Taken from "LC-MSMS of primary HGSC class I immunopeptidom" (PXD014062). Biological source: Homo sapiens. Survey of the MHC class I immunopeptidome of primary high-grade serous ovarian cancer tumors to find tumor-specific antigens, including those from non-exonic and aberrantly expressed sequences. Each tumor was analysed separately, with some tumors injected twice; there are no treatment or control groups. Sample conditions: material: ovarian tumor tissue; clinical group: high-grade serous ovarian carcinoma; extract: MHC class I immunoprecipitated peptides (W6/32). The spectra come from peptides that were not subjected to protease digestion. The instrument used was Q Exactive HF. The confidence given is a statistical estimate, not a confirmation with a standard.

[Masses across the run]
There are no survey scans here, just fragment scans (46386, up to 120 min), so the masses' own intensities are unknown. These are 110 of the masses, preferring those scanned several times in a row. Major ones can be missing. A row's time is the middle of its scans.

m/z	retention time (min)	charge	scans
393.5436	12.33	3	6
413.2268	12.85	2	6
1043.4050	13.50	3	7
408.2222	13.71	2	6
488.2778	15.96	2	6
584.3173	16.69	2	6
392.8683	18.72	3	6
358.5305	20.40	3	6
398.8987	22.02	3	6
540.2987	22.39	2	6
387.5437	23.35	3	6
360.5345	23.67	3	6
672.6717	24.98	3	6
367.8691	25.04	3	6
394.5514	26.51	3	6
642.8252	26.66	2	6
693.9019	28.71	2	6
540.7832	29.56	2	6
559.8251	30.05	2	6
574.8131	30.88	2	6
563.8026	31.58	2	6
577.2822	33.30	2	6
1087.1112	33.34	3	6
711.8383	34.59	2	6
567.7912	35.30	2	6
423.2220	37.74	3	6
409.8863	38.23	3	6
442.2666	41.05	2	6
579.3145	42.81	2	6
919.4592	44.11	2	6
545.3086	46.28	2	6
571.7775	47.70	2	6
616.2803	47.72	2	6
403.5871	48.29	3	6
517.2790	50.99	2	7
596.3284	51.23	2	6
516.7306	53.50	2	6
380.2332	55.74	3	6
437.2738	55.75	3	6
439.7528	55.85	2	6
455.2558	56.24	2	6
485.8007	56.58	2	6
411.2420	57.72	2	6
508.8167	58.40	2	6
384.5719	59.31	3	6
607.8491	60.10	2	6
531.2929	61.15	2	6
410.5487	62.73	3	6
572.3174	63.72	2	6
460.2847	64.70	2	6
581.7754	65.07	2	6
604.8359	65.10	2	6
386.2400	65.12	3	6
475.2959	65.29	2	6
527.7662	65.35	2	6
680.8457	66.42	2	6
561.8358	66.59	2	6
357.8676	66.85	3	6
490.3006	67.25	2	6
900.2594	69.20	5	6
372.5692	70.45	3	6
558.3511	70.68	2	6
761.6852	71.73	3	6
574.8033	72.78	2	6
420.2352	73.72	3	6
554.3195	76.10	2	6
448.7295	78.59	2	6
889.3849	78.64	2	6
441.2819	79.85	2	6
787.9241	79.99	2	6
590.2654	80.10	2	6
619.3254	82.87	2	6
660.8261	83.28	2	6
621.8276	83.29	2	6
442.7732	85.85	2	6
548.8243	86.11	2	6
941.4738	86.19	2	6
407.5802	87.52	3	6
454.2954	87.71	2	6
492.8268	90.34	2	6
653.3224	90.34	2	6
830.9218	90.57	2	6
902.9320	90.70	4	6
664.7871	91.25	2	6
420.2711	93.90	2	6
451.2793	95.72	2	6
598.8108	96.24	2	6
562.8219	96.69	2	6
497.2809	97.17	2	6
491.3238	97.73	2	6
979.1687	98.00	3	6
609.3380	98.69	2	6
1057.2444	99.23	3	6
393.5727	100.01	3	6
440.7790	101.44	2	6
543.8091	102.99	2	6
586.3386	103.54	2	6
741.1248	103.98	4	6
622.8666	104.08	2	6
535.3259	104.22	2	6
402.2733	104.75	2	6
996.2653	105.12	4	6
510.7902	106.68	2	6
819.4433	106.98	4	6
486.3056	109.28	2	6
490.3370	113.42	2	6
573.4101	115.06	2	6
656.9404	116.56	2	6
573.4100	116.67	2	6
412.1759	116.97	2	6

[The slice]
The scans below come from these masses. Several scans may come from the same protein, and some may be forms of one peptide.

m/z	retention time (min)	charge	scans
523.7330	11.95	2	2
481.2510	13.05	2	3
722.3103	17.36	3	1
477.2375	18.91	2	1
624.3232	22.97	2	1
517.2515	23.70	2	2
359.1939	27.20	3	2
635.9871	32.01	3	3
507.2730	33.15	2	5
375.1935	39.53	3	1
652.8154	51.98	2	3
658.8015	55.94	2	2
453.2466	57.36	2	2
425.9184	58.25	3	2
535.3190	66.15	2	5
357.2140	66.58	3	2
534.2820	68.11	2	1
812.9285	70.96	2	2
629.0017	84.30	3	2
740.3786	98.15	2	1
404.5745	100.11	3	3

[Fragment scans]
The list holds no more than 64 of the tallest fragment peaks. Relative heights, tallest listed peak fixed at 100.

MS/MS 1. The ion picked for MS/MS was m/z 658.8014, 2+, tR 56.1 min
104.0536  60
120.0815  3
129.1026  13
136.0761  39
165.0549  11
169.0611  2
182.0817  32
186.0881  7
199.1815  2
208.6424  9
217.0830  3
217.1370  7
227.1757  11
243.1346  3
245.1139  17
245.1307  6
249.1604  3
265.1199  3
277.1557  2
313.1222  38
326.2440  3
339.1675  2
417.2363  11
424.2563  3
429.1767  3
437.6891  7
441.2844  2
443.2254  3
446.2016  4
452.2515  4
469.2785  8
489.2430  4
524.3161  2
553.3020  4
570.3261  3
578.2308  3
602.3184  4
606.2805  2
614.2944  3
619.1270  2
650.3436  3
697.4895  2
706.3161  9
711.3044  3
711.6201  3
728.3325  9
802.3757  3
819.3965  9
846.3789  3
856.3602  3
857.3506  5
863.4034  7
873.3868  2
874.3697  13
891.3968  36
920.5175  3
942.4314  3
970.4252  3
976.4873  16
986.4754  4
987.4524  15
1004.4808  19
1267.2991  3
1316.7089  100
Leading candidate: GQKENGNYIMY
P(correct): 0.99
Labelled peaks: 104.0536 (imm M); 136.0761 (imm Y); 169.0611 (b2-NH3); 182.0817 (y1); 186.0881 (b2); 217.1370 (internal IM-CO); 245.1307 (internal IM); 249.1604 (internal YI-CO); 277.1557 (internal YI); 313.1222 (y2); 437.6891 (b8-NH3^2+); 443.2254 (b4); 446.2016 (b8^2+); 614.2944 (b6); 711.3044 (b7-NH3); 728.3325 (b7); 857.3506 (y7-NH3); 863.4034 (a8); 873.3868 (b8-H2O); 874.3697 (y7); 891.3968 (b8); 976.4873 (a9); 986.4754 (b9-H2O); 987.4524 (b9-NH3); 1004.4808 (b9)

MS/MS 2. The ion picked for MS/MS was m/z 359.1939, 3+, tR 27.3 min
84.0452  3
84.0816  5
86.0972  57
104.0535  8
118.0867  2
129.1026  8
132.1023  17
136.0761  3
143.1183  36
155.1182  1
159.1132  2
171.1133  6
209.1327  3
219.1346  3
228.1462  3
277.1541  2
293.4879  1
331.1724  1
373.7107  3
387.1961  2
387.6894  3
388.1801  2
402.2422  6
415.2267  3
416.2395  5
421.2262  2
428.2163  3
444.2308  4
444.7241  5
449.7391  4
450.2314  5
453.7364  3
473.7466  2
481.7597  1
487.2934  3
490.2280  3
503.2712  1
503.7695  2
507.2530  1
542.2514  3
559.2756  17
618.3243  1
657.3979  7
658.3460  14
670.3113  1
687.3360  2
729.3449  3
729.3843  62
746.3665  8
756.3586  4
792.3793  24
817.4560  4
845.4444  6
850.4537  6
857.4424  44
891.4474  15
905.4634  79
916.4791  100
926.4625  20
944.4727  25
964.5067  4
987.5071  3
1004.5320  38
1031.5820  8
Leading candidate: AVMRRDQSL
P(correct): 0.99
Labelled peaks: 84.0452 (imm Q-NH3); 86.0972 (imm L/I); 104.0535 (imm M); 132.1023 (y1); 143.1183 (a2); 171.1133 (b2); 219.1346 (y2); 444.2308 (y7-H2O^2+); 444.7241 (y7-NH3^2+); 559.2756 (internal MRRD); 618.3243 (y5); 729.3843 (b6); 857.4424 (b7); 905.4634 (y7); 916.4791 (a8); 926.4625 (b8-H2O); 944.4727 (b8); 987.5071 (y8-NH3); 1004.5320 (y8)

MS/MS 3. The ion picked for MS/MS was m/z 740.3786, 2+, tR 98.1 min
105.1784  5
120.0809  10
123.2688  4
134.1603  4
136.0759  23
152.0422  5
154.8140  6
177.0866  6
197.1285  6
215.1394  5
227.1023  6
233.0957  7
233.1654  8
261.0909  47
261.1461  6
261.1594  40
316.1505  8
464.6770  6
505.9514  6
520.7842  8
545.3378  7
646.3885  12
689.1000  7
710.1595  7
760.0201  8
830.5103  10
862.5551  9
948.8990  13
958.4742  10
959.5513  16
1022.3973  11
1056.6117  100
Leading candidate: MEYPEAITRLVTG
P(correct): 0.99
Labelled peaks: 136.0759 (imm Y); 177.0866 (y2); 197.1285 (internal IT-H2O); 215.1394 (internal IT); 227.1023 (internal PE); 233.0957 (a2); 261.0909 (b2); 545.3378 (y5); 646.3885 (y6); 830.5103 (y8); 959.5513 (y9); 1056.6117 (y10)

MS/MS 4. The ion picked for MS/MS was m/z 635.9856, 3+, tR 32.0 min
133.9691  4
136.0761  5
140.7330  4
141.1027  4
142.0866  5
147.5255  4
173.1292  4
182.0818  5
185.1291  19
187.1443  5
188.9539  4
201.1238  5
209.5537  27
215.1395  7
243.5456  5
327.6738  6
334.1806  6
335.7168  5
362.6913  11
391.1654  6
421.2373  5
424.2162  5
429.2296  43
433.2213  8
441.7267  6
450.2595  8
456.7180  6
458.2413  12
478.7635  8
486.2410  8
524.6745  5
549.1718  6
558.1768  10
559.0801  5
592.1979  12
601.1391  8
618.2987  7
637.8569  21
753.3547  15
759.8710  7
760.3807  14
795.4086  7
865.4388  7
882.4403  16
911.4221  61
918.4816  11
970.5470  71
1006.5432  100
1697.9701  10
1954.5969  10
Leading candidate: APRSTGPGASLGTGYDRKD
P(correct): 0.90
Labelled peaks: 136.0761 (imm Y); 141.1027 (a2); 334.1806 (b7^2+); 362.6913 (b8^2+); 441.7267 (b10^2+); 753.3547 (y6); 795.4086 (b9); 882.4403 (b10); 911.4221 (y8)

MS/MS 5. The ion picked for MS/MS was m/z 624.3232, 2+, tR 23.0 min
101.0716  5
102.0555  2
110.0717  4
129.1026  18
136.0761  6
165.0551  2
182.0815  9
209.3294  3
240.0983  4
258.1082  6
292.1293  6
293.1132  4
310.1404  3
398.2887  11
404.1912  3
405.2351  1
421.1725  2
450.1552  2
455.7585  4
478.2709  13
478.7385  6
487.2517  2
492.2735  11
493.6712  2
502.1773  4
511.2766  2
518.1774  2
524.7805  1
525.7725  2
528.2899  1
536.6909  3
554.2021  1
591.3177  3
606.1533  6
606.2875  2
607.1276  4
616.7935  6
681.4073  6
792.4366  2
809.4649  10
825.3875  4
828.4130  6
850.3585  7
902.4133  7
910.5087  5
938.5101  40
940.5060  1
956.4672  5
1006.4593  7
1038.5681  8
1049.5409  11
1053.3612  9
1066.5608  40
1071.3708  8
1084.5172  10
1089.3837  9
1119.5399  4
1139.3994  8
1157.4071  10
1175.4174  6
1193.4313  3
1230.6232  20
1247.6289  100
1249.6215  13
Leading candidate: KIRPGEQEQY
P(correct): 0.99
Labelled peaks: 101.0716 (imm Q); 102.0555 (imm E); 136.0761 (imm Y); 182.0815 (y1); 292.1293 (y2-H2O); 293.1132 (y2-NH3); 310.1404 (y2); 398.2887 (b3); 405.2351 (b7^2+); 421.1725 (y3-H2O); 524.7805 (b9-H2O^2+); 681.4073 (b6); 792.4366 (b7-NH3); 809.4649 (b7); 850.3585 (y7); 910.5087 (a8); 938.5101 (b8); 1006.4593 (y8); 1038.5681 (a9); 1049.5409 (b9-NH3); 1066.5608 (b9); 1119.5399 (y9)

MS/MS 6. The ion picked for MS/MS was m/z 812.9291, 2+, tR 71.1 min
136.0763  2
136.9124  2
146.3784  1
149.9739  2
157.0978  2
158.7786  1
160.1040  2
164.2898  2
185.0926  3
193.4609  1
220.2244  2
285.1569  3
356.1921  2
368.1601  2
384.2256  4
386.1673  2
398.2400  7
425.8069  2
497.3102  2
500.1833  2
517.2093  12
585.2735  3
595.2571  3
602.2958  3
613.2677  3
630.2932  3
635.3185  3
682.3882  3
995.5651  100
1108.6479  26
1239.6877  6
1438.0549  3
Leading candidate: SPSNMLPVRPQTNAL
P(correct): 0.90
Labelled peaks: 157.0978 (a2); 185.0926 (b2); 368.1601 (b4-H2O); 386.1673 (b4); 500.1833 (b5-NH3); 517.2093 (b5); 602.2958 (a6); 613.2677 (b6-NH3); 630.2932 (b6); 995.5651 (y9); 1108.6479 (y10); 1239.6877 (y11)

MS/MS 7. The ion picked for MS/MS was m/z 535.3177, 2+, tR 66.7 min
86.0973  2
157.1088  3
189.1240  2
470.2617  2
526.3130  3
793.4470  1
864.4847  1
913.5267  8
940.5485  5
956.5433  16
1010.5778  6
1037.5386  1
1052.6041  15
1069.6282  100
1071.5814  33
Leading candidate: RPWLRTAGL
P(correct): 0.90
Labelled peaks: 86.0973 (imm L/I); 189.1240 (y2); 526.3130 (precursor-H2O^2+); 793.4470 (b6-NH3); 864.4847 (b7-NH3); 913.5267 (y8); 1069.6282 (precursor)

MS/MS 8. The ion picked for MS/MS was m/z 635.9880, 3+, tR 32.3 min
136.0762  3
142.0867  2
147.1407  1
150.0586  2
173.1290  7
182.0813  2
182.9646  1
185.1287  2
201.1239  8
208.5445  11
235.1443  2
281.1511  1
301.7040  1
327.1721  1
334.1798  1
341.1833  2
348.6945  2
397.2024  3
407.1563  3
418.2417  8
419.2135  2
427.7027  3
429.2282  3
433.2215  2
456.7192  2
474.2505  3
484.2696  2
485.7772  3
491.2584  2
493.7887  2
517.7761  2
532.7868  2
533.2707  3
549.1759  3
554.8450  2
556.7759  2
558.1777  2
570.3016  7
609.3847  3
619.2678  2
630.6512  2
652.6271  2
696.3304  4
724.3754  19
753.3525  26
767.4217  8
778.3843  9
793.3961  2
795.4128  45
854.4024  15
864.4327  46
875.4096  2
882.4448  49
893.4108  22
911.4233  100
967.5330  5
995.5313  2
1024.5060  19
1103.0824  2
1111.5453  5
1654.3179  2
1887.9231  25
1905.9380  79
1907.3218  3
Same precursor as scan 4 and at about the same time. Recurring here: scan 4's b7^2+, b9, b10, y6 and y8.
Leading candidate: APRSTGPGASLGTGYDRKD
P(correct): 0.99
Labelled peaks: 136.0762 (imm Y); 173.1290 (internal SL-CO); 201.1239 (internal SL); 334.1798 (b7^2+); 418.2417 (y3); 427.7027 (y7^2+); 517.7761 (b12-H2O^2+); 533.2707 (y4); 570.3016 (b6); 696.3304 (y5); 724.3754 (b8); 753.3525 (y6); 767.4217 (a9); 778.3843 (b9-NH3); 795.4128 (b9); 854.4024 (y7); 864.4327 (b10-H2O); 882.4448 (b10); 893.4108 (y8-H2O); 911.4233 (y8); 967.5330 (a11); 995.5313 (b11); 1024.5060 (y9); 1111.5453 (y10); 1905.9380 (precursor)

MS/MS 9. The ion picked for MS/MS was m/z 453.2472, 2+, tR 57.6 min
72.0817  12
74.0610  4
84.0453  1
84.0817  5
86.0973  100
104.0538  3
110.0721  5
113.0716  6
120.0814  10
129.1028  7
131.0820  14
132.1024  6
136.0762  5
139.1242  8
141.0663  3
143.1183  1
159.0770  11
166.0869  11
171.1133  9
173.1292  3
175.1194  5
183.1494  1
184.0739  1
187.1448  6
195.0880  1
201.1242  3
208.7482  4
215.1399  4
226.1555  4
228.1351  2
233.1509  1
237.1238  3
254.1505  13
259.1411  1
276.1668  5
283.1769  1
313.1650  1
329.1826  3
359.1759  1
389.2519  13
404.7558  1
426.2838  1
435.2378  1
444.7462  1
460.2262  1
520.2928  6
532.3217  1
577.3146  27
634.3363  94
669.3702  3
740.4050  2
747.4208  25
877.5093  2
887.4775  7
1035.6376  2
Leading candidate: GTLGGMLTR
P(correct): 0.99
Labelled peaks: 74.0610 (imm T); 86.0973 (imm L/I); 104.0538 (imm M); 131.0820 (a2); 141.0663 (b2-H2O); 143.1183 (internal LG-CO); 159.0770 (b2); 171.1133 (internal LG); 175.1194 (y1); 187.1448 (internal TL-CO); 215.1399 (internal TL); 228.1351 (internal LGG); 254.1505 (b3-H2O); 259.1411 (y2-NH3); 276.1668 (y2); 329.1826 (b4); 359.1759 (internal LGGM); 389.2519 (y3); 520.2928 (y4); 577.3146 (y5); 634.3363 (y6); 747.4208 (y7)

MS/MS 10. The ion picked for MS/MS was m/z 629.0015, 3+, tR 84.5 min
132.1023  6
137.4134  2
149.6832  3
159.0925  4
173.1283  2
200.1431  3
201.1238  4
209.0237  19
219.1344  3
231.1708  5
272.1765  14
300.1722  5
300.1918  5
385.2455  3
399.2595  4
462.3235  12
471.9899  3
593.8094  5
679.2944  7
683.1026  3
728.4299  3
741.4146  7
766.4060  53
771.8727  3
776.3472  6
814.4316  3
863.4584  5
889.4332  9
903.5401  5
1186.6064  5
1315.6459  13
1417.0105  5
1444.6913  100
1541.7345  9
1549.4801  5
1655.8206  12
Leading candidate: MIRDHLPPPEEEPLVL
P(correct): 0.99
Labelled peaks: 132.1023 (y1); 231.1708 (y2); 593.8094 (b10^2+); 679.2944 (internal PPPEEE); 766.4060 (b6); 863.4584 (b7); 1186.6064 (b10); 1315.6459 (b11); 1444.6913 (b12); 1541.7345 (b13)

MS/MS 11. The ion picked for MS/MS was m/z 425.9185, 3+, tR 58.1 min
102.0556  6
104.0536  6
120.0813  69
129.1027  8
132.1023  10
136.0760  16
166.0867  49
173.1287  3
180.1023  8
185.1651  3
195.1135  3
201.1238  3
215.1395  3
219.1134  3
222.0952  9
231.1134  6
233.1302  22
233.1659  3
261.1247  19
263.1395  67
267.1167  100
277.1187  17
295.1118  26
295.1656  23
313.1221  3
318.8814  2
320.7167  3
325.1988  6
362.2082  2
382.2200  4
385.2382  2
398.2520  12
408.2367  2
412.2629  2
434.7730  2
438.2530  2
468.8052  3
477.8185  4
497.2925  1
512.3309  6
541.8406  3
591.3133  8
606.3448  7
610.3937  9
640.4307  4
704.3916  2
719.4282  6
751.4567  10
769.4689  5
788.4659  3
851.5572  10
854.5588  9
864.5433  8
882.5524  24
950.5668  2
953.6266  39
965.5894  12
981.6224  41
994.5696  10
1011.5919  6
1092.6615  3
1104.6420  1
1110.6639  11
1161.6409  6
Leading candidate: RQKVKELVEF
P(correct): 0.99
Labelled peaks: 102.0556 (imm E); 120.0813 (imm F); 166.0867 (y1); 277.1187 (y2-H2O); 320.7167 (b5^2+); 385.2382 (b6^2+); 512.3309 (b4); 640.4307 (b5); 751.4567 (b6-H2O); 769.4689 (b6); 854.5588 (a7); 864.5433 (b7-H2O); 882.5524 (b7); 953.6266 (a8); 981.6224 (b8); 1092.6615 (b9-H2O); 1110.6639 (b9)

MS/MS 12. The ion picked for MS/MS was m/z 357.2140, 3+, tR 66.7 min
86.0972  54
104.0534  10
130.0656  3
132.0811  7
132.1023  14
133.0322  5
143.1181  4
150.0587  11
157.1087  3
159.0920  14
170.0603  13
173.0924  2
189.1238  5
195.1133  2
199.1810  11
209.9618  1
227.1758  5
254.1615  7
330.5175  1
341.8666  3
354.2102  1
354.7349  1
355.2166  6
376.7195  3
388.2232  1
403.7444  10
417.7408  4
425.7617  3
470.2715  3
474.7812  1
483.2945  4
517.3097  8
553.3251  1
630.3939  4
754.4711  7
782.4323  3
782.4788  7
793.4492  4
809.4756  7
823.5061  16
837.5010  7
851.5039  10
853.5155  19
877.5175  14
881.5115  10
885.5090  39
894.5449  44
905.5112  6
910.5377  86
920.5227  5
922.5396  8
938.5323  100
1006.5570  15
Leading candidate: RPWLRTAGL
P(correct): 0.99
Labelled peaks: 86.0972 (imm L/I); 132.1023 (y1); 159.0920 (imm W); 189.1238 (y2); 254.1615 (b2); 355.2166 (b5^2+); 517.3097 (y5); 553.3251 (b4); 630.3939 (y6); 793.4492 (b6-NH3); 853.5155 (a7); 881.5115 (b7); 910.5377 (a8); 920.5227 (b8-H2O); 938.5323 (b8)

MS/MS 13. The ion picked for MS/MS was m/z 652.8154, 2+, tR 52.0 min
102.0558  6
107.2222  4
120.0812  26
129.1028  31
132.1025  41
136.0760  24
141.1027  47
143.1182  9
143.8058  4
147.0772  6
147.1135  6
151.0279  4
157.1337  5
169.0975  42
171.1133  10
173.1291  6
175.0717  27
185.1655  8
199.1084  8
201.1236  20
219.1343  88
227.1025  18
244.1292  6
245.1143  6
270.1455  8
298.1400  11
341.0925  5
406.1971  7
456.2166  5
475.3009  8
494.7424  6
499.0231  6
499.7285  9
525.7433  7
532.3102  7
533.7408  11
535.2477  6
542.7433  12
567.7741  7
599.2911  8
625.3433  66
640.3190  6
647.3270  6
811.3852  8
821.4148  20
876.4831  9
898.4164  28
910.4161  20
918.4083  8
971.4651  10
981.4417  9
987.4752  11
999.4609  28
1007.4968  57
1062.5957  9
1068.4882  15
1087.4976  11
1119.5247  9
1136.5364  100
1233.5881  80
Leading candidate: APEWRNGSTSSL
P(correct): 0.99
Labelled peaks: 102.0558 (imm E); 132.1025 (y1); 141.1027 (a2); 147.0772 (internal SS-CO); 169.0975 (b2); 175.0717 (internal SS); 199.1084 (internal PE-CO); 201.1236 (y2-H2O); 219.1343 (y2); 227.1025 (internal PE); 270.1455 (a3); 298.1400 (b3); 406.1971 (b7^2+); 640.3190 (b5); 811.3852 (b7); 821.4148 (y8); 898.4164 (b8); 971.4651 (a9); 999.4609 (b9); 1007.4968 (y9); 1068.4882 (b10-H2O); 1136.5364 (y10); 1233.5881 (y11)

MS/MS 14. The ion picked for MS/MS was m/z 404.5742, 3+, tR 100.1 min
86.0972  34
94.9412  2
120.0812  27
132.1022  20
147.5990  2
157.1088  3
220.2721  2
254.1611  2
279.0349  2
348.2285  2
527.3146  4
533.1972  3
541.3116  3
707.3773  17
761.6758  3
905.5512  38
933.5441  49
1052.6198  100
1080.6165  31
Leading candidate: RPCPPRLLFL
P(correct): 0.90
Labelled peaks: 86.0972 (imm L/I); 120.0812 (imm F); 132.1022 (y1); 254.1611 (b2); 707.3773 (b6); 905.5512 (a8); 933.5441 (b8); 1052.6198 (a9); 1080.6165 (b9)

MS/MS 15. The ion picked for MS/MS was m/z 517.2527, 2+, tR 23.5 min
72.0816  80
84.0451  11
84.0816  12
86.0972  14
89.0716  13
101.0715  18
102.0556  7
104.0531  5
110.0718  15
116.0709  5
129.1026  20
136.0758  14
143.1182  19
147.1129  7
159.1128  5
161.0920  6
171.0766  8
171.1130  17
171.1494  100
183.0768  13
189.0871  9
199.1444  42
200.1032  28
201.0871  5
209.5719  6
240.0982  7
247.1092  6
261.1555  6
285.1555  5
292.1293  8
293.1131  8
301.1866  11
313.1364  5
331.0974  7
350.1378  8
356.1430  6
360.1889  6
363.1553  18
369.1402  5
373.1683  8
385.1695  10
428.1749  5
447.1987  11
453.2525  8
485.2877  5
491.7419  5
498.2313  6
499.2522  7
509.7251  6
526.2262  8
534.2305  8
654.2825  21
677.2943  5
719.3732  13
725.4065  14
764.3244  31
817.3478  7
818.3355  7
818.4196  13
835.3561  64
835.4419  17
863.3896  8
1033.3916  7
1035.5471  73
Leading candidate: VVATESHQY
P(correct): 0.99
Labelled peaks: 72.0816 (imm V); 84.0451 (imm E-H2O); 101.0715 (imm Q); 102.0556 (imm E); 110.0718 (imm H); 136.0758 (imm Y); 143.1182 (internal VA-CO); 171.1130 (internal VA); 171.1494 (a2); 199.1444 (b2); 292.1293 (y2-H2O); 293.1131 (y2-NH3); 447.1987 (y3); 534.2305 (y4); 764.3244 (y6); 817.3478 (y7-H2O); 818.3355 (y7-NH3); 835.3561 (y7)

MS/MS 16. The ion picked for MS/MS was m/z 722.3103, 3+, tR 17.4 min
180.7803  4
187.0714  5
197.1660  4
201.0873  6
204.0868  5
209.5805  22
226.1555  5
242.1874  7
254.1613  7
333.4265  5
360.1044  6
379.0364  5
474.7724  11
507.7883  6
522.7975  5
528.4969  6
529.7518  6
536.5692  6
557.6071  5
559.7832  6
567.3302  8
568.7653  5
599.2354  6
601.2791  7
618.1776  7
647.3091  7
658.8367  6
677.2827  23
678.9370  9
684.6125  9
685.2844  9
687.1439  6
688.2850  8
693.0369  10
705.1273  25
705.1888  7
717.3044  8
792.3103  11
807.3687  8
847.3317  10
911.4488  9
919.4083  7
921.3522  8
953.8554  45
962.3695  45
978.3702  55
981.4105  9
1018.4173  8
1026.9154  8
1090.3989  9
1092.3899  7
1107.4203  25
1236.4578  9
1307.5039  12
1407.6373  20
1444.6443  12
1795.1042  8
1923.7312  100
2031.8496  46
Leading candidate: IKDDEKEAEEGEDDRDSAN
P(correct): 0.99
Labelled peaks: 187.0714 (y2-NH3); 201.0873 (internal EA); 242.1874 (b2); 360.1044 (internal DDE); 529.7518 (b9^2+); 601.2791 (b5); 677.2827 (y6); 684.6125 (y18^3+); 792.3103 (y7); 847.3317 (y15^2+); 911.4488 (b8-H2O); 921.3522 (y8); 953.8554 (y17-NH3^2+); 962.3695 (y17^2+); 978.3702 (y9); 981.4105 (b17^2+); 1090.3989 (y10-NH3); 1107.4203 (y10); 1236.4578 (y11); 1307.5039 (y12); 1923.7312 (y17)

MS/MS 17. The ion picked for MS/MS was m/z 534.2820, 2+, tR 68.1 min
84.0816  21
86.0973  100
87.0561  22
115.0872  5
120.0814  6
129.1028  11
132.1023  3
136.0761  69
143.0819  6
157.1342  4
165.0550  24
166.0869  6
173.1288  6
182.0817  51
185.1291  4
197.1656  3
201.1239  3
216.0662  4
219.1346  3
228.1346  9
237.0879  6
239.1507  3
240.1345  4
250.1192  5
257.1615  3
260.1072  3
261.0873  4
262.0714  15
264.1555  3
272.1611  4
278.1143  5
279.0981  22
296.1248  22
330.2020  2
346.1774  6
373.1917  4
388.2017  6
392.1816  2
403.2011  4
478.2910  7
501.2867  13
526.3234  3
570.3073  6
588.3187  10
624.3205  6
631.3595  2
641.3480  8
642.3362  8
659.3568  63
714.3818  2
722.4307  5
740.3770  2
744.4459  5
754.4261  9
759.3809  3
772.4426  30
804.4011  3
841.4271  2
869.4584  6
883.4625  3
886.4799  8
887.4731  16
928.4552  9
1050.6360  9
Leading candidate: KQMLSALNY
P(correct): 0.99
Labelled peaks: 84.0816 (imm K-NH3); 86.0973 (imm L/I); 87.0561 (imm N); 136.0761 (imm Y); 157.1342 (internal AL-CO); 173.1288 (internal LS-CO); 182.0817 (y1); 185.1291 (internal AL); 201.1239 (internal LS); 228.1346 (internal LN); 239.1507 (b2-H2O); 240.1345 (b2-NH3); 257.1615 (b2); 260.1072 (internal QM); 272.1611 (internal LSA); 278.1143 (y2-H2O); 279.0981 (y2-NH3); 296.1248 (y2); 373.1917 (internal QML); 388.2017 (b3); 392.1816 (y3-NH3); 403.2011 (internal MLSA); 501.2867 (b4); 570.3073 (b5-H2O); 588.3187 (b5); 631.3595 (a6); 641.3480 (b6-H2O); 642.3362 (b6-NH3); 659.3568 (b6); 744.4459 (a7); 754.4261 (b7-H2O); 772.4426 (b7); 869.4584 (b8-NH3); 886.4799 (b8)

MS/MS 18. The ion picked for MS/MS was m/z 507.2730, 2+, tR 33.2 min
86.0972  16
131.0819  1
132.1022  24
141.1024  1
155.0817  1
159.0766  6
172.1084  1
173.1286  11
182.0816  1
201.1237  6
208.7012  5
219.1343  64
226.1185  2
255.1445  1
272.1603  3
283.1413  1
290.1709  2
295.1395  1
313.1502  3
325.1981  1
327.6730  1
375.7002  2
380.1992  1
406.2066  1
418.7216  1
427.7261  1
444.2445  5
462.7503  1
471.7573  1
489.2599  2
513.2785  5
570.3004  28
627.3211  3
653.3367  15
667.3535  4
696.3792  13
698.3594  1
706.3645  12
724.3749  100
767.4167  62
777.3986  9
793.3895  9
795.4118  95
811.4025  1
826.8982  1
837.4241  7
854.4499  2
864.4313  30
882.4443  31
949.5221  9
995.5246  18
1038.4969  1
Relative to scan 8, this peptide measures about 892.41 Da lighter. The peaks in common include that scan's b6, b8, b9 and b10. Shifted by that mass: scan 8's y10 to 219.1343 (y2 here).
Leading candidate: APRSTGPGASL
P(correct): 0.99
Labelled peaks: 86.0972 (imm L/I); 131.0819 (internal TG-CO); 132.1022 (y1); 141.1024 (a2); 155.0817 (internal GP); 159.0766 (internal TG); 201.1237 (y2-H2O); 219.1343 (y2); 226.1185 (internal PGA); 272.1603 (y3-H2O); 283.1413 (internal GPGA); 290.1709 (y3); 313.1502 (internal TGPG); 325.1981 (b3); 444.2445 (y5); 462.7503 (y10-H2O^2+); 471.7573 (y10^2+); 513.2785 (b5); 570.3004 (b6); 667.3535 (b7); 696.3792 (a8); 706.3645 (b8-H2O); 724.3749 (b8); 767.4167 (a9); 777.3986 (b9-H2O); 795.4118 (b9); 854.4499 (a10); 864.4313 (b10-H2O); 882.4443 (b10)

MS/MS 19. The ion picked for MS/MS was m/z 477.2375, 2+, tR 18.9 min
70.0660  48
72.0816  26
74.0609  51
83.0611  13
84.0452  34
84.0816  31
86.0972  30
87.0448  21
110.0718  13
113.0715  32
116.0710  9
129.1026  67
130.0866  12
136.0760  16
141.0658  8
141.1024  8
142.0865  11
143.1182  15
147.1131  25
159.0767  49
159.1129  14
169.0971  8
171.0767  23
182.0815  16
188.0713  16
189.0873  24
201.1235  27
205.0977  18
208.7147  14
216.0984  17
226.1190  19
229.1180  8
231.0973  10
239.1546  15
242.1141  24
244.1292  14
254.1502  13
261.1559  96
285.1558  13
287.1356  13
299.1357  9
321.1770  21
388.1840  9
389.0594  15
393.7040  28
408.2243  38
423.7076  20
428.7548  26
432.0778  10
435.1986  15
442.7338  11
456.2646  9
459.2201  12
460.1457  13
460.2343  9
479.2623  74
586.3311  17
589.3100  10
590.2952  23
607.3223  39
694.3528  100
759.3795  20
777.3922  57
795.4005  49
Leading candidate: ASTSQAFNK
P(correct): 0.99
Labelled peaks: 74.0609 (imm T); 84.0452 (imm Q-NH3); 84.0816 (imm K-NH3); 129.1026 (y1-H2O); 130.0866 (y1-NH3); 141.0658 (b2-H2O); 147.1131 (y1); 159.0767 (b2); 242.1141 (b3-H2O); 244.1292 (y2-NH3); 261.1559 (y2); 287.1356 (internal SQA); 388.1840 (internal TSQA); 408.2243 (y3); 479.2623 (y4); 590.2952 (y5-NH3); 607.3223 (y5); 694.3528 (y6); 777.3922 (y7-H2O); 795.4005 (y7)

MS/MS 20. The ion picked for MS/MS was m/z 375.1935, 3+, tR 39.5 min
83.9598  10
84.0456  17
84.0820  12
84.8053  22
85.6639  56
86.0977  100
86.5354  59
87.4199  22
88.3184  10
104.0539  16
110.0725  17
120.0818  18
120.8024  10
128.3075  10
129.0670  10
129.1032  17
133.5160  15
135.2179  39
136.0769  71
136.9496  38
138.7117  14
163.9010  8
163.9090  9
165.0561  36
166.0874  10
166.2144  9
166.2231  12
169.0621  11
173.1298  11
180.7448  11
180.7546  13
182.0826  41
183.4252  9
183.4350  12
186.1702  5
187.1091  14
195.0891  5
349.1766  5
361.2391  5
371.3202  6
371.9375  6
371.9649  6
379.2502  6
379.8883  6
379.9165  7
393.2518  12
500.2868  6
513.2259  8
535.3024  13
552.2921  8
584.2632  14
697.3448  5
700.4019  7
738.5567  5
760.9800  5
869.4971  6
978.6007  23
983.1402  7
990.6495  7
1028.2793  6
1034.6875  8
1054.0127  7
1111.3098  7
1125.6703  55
Leading candidate: GQQLLAHGHY
P(correct): 0.90
Labelled peaks: 84.0456 (imm Q-NH3); 86.0977 (imm L/I); 110.0725 (imm H); 136.0769 (imm Y); 169.0621 (b2-NH3); 182.0826 (y1); 349.1766 (y6^2+); 513.2259 (y4); 584.2632 (y5); 697.3448 (y6)

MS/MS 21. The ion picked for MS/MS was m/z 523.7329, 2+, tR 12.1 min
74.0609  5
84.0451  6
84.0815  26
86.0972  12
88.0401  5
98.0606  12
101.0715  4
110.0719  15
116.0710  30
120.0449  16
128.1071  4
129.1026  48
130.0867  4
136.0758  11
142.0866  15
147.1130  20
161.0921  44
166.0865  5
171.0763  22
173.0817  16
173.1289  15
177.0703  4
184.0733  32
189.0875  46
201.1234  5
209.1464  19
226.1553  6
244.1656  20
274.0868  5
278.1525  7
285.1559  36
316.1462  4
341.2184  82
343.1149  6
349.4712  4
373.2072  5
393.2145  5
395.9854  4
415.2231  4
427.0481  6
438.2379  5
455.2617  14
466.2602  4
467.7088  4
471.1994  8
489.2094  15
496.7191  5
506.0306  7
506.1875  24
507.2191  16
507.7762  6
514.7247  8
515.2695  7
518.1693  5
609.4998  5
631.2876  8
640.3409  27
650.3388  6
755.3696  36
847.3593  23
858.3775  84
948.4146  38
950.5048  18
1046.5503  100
Leading candidate: STCDGQNPPK
P(correct): 0.99
Labelled peaks: 74.0609 (imm T); 84.0451 (imm Q-NH3); 84.0815 (imm K-NH3); 88.0401 (imm D); 101.0715 (imm Q); 129.1026 (y1-H2O); 130.0867 (y1-NH3); 147.1130 (y1); 161.0921 (a2); 171.0763 (b2-H2O); 189.0875 (b2); 226.1553 (y2-H2O); 244.1656 (y2); 274.0868 (b3-H2O); 341.2184 (y3); 438.2379 (y4-NH3); 455.2617 (y4); 514.7247 (precursor-H2O^2+); 640.3409 (y6); 755.3696 (y7); 858.3775 (y8)

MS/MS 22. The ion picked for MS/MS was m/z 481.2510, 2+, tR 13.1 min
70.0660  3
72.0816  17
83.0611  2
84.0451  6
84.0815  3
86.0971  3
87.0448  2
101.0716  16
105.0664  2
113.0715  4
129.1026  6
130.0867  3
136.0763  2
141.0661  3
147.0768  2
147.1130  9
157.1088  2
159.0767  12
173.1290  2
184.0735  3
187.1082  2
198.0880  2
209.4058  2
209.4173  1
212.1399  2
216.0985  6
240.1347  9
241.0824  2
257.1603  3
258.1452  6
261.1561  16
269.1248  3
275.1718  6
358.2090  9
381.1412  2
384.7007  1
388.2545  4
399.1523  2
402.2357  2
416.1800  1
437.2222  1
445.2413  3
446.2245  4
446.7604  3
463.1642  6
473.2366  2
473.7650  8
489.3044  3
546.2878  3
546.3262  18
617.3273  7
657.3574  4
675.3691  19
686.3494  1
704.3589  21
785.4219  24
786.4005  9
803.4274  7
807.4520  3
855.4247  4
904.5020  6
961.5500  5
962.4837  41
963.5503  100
Leading candidate: GTVSATSPNK
P(correct): 0.99
Labelled peaks: 70.0660 (imm P); 72.0816 (imm V); 84.0815 (imm K-NH3); 129.1026 (y1-H2O); 130.0867 (y1-NH3); 141.0661 (b2-H2O); 147.1130 (y1); 159.0767 (b2); 240.1347 (b3-H2O); 258.1452 (b3); 261.1561 (y2); 358.2090 (y3); 445.2413 (y4); 546.2878 (y5); 617.3273 (y6); 686.3494 (y7-H2O); 704.3589 (y7); 785.4219 (y8-H2O); 786.4005 (y8-NH3); 803.4274 (y8)
Another precursor seems to contribute: ASQEGTIQK, 2+, precursor 481.25. Ions: 275.1718 (y2); 388.2545 (y3); 416.1800 (b4); 489.3044 (y4); 546.3262 (y5); 675.3691 (y6)

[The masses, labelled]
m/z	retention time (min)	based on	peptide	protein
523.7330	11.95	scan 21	STCDGQNPPK	NKRF
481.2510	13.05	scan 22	GTVSATSPNK	HBP1
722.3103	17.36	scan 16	IKDDEKEAEEGEDDRDSAN	HNRNPC
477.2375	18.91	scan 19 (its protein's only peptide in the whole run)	ASTSQAFNK	CLMN (rests on one peptide)
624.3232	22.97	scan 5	KIRPGEQEQY	EPB41
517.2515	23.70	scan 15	VVATESHQY	RNF10
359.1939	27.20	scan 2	AVMRRDQSL	PSMA7
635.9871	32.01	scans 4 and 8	APRSTGPGASLGTGYDRKD	CLDN3
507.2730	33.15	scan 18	APRSTGPGASL	CLDN3
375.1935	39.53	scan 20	GQQLLAHGHY	SPTAN1
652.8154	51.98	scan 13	APEWRNGSTSSL	PARP14
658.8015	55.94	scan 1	GQKENGNYIMY	ADAM10
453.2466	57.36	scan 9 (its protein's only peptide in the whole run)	GTLGGMLTR	PSMB9 (rests on one peptide)
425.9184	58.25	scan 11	RQKVKELVEF	CLINT1
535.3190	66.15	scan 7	RPWLRTAGL	OGFOD3
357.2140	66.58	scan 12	RPWLRTAGL	OGFOD3
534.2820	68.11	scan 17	KQMLSALNY	PARP14
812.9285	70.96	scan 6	SPSNMLPVRPQTNAL	CLINT1
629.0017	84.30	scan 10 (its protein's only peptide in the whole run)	MIRDHLPPPEEEPLVL	CYB5R3 (rests on one peptide)
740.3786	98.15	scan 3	MEYPEAITRLVTG	RELA
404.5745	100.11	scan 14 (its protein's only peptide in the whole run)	RPCPPRLLFL	SMG8 (rests on one peptide)

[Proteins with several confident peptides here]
- Scans 4, 8 and 18: 2 peptides of Claudin-3 (CLDN3, O15551). These scans cover residues 200-218 of its 220 residues.
- Scans 6 and 11: 2 peptides of Clathrin interactor 1 (CLINT1, Q14677). These scans cover residues 129-138 and 530-544 of its 625 residues.
- Scans 13 and 17: 2 peptides of Protein mono-ADP-ribosyltransferase PARP14 (PARP14, Q460N5). These scans cover residues 590-598 and 1094-1105 of its 1801 residues.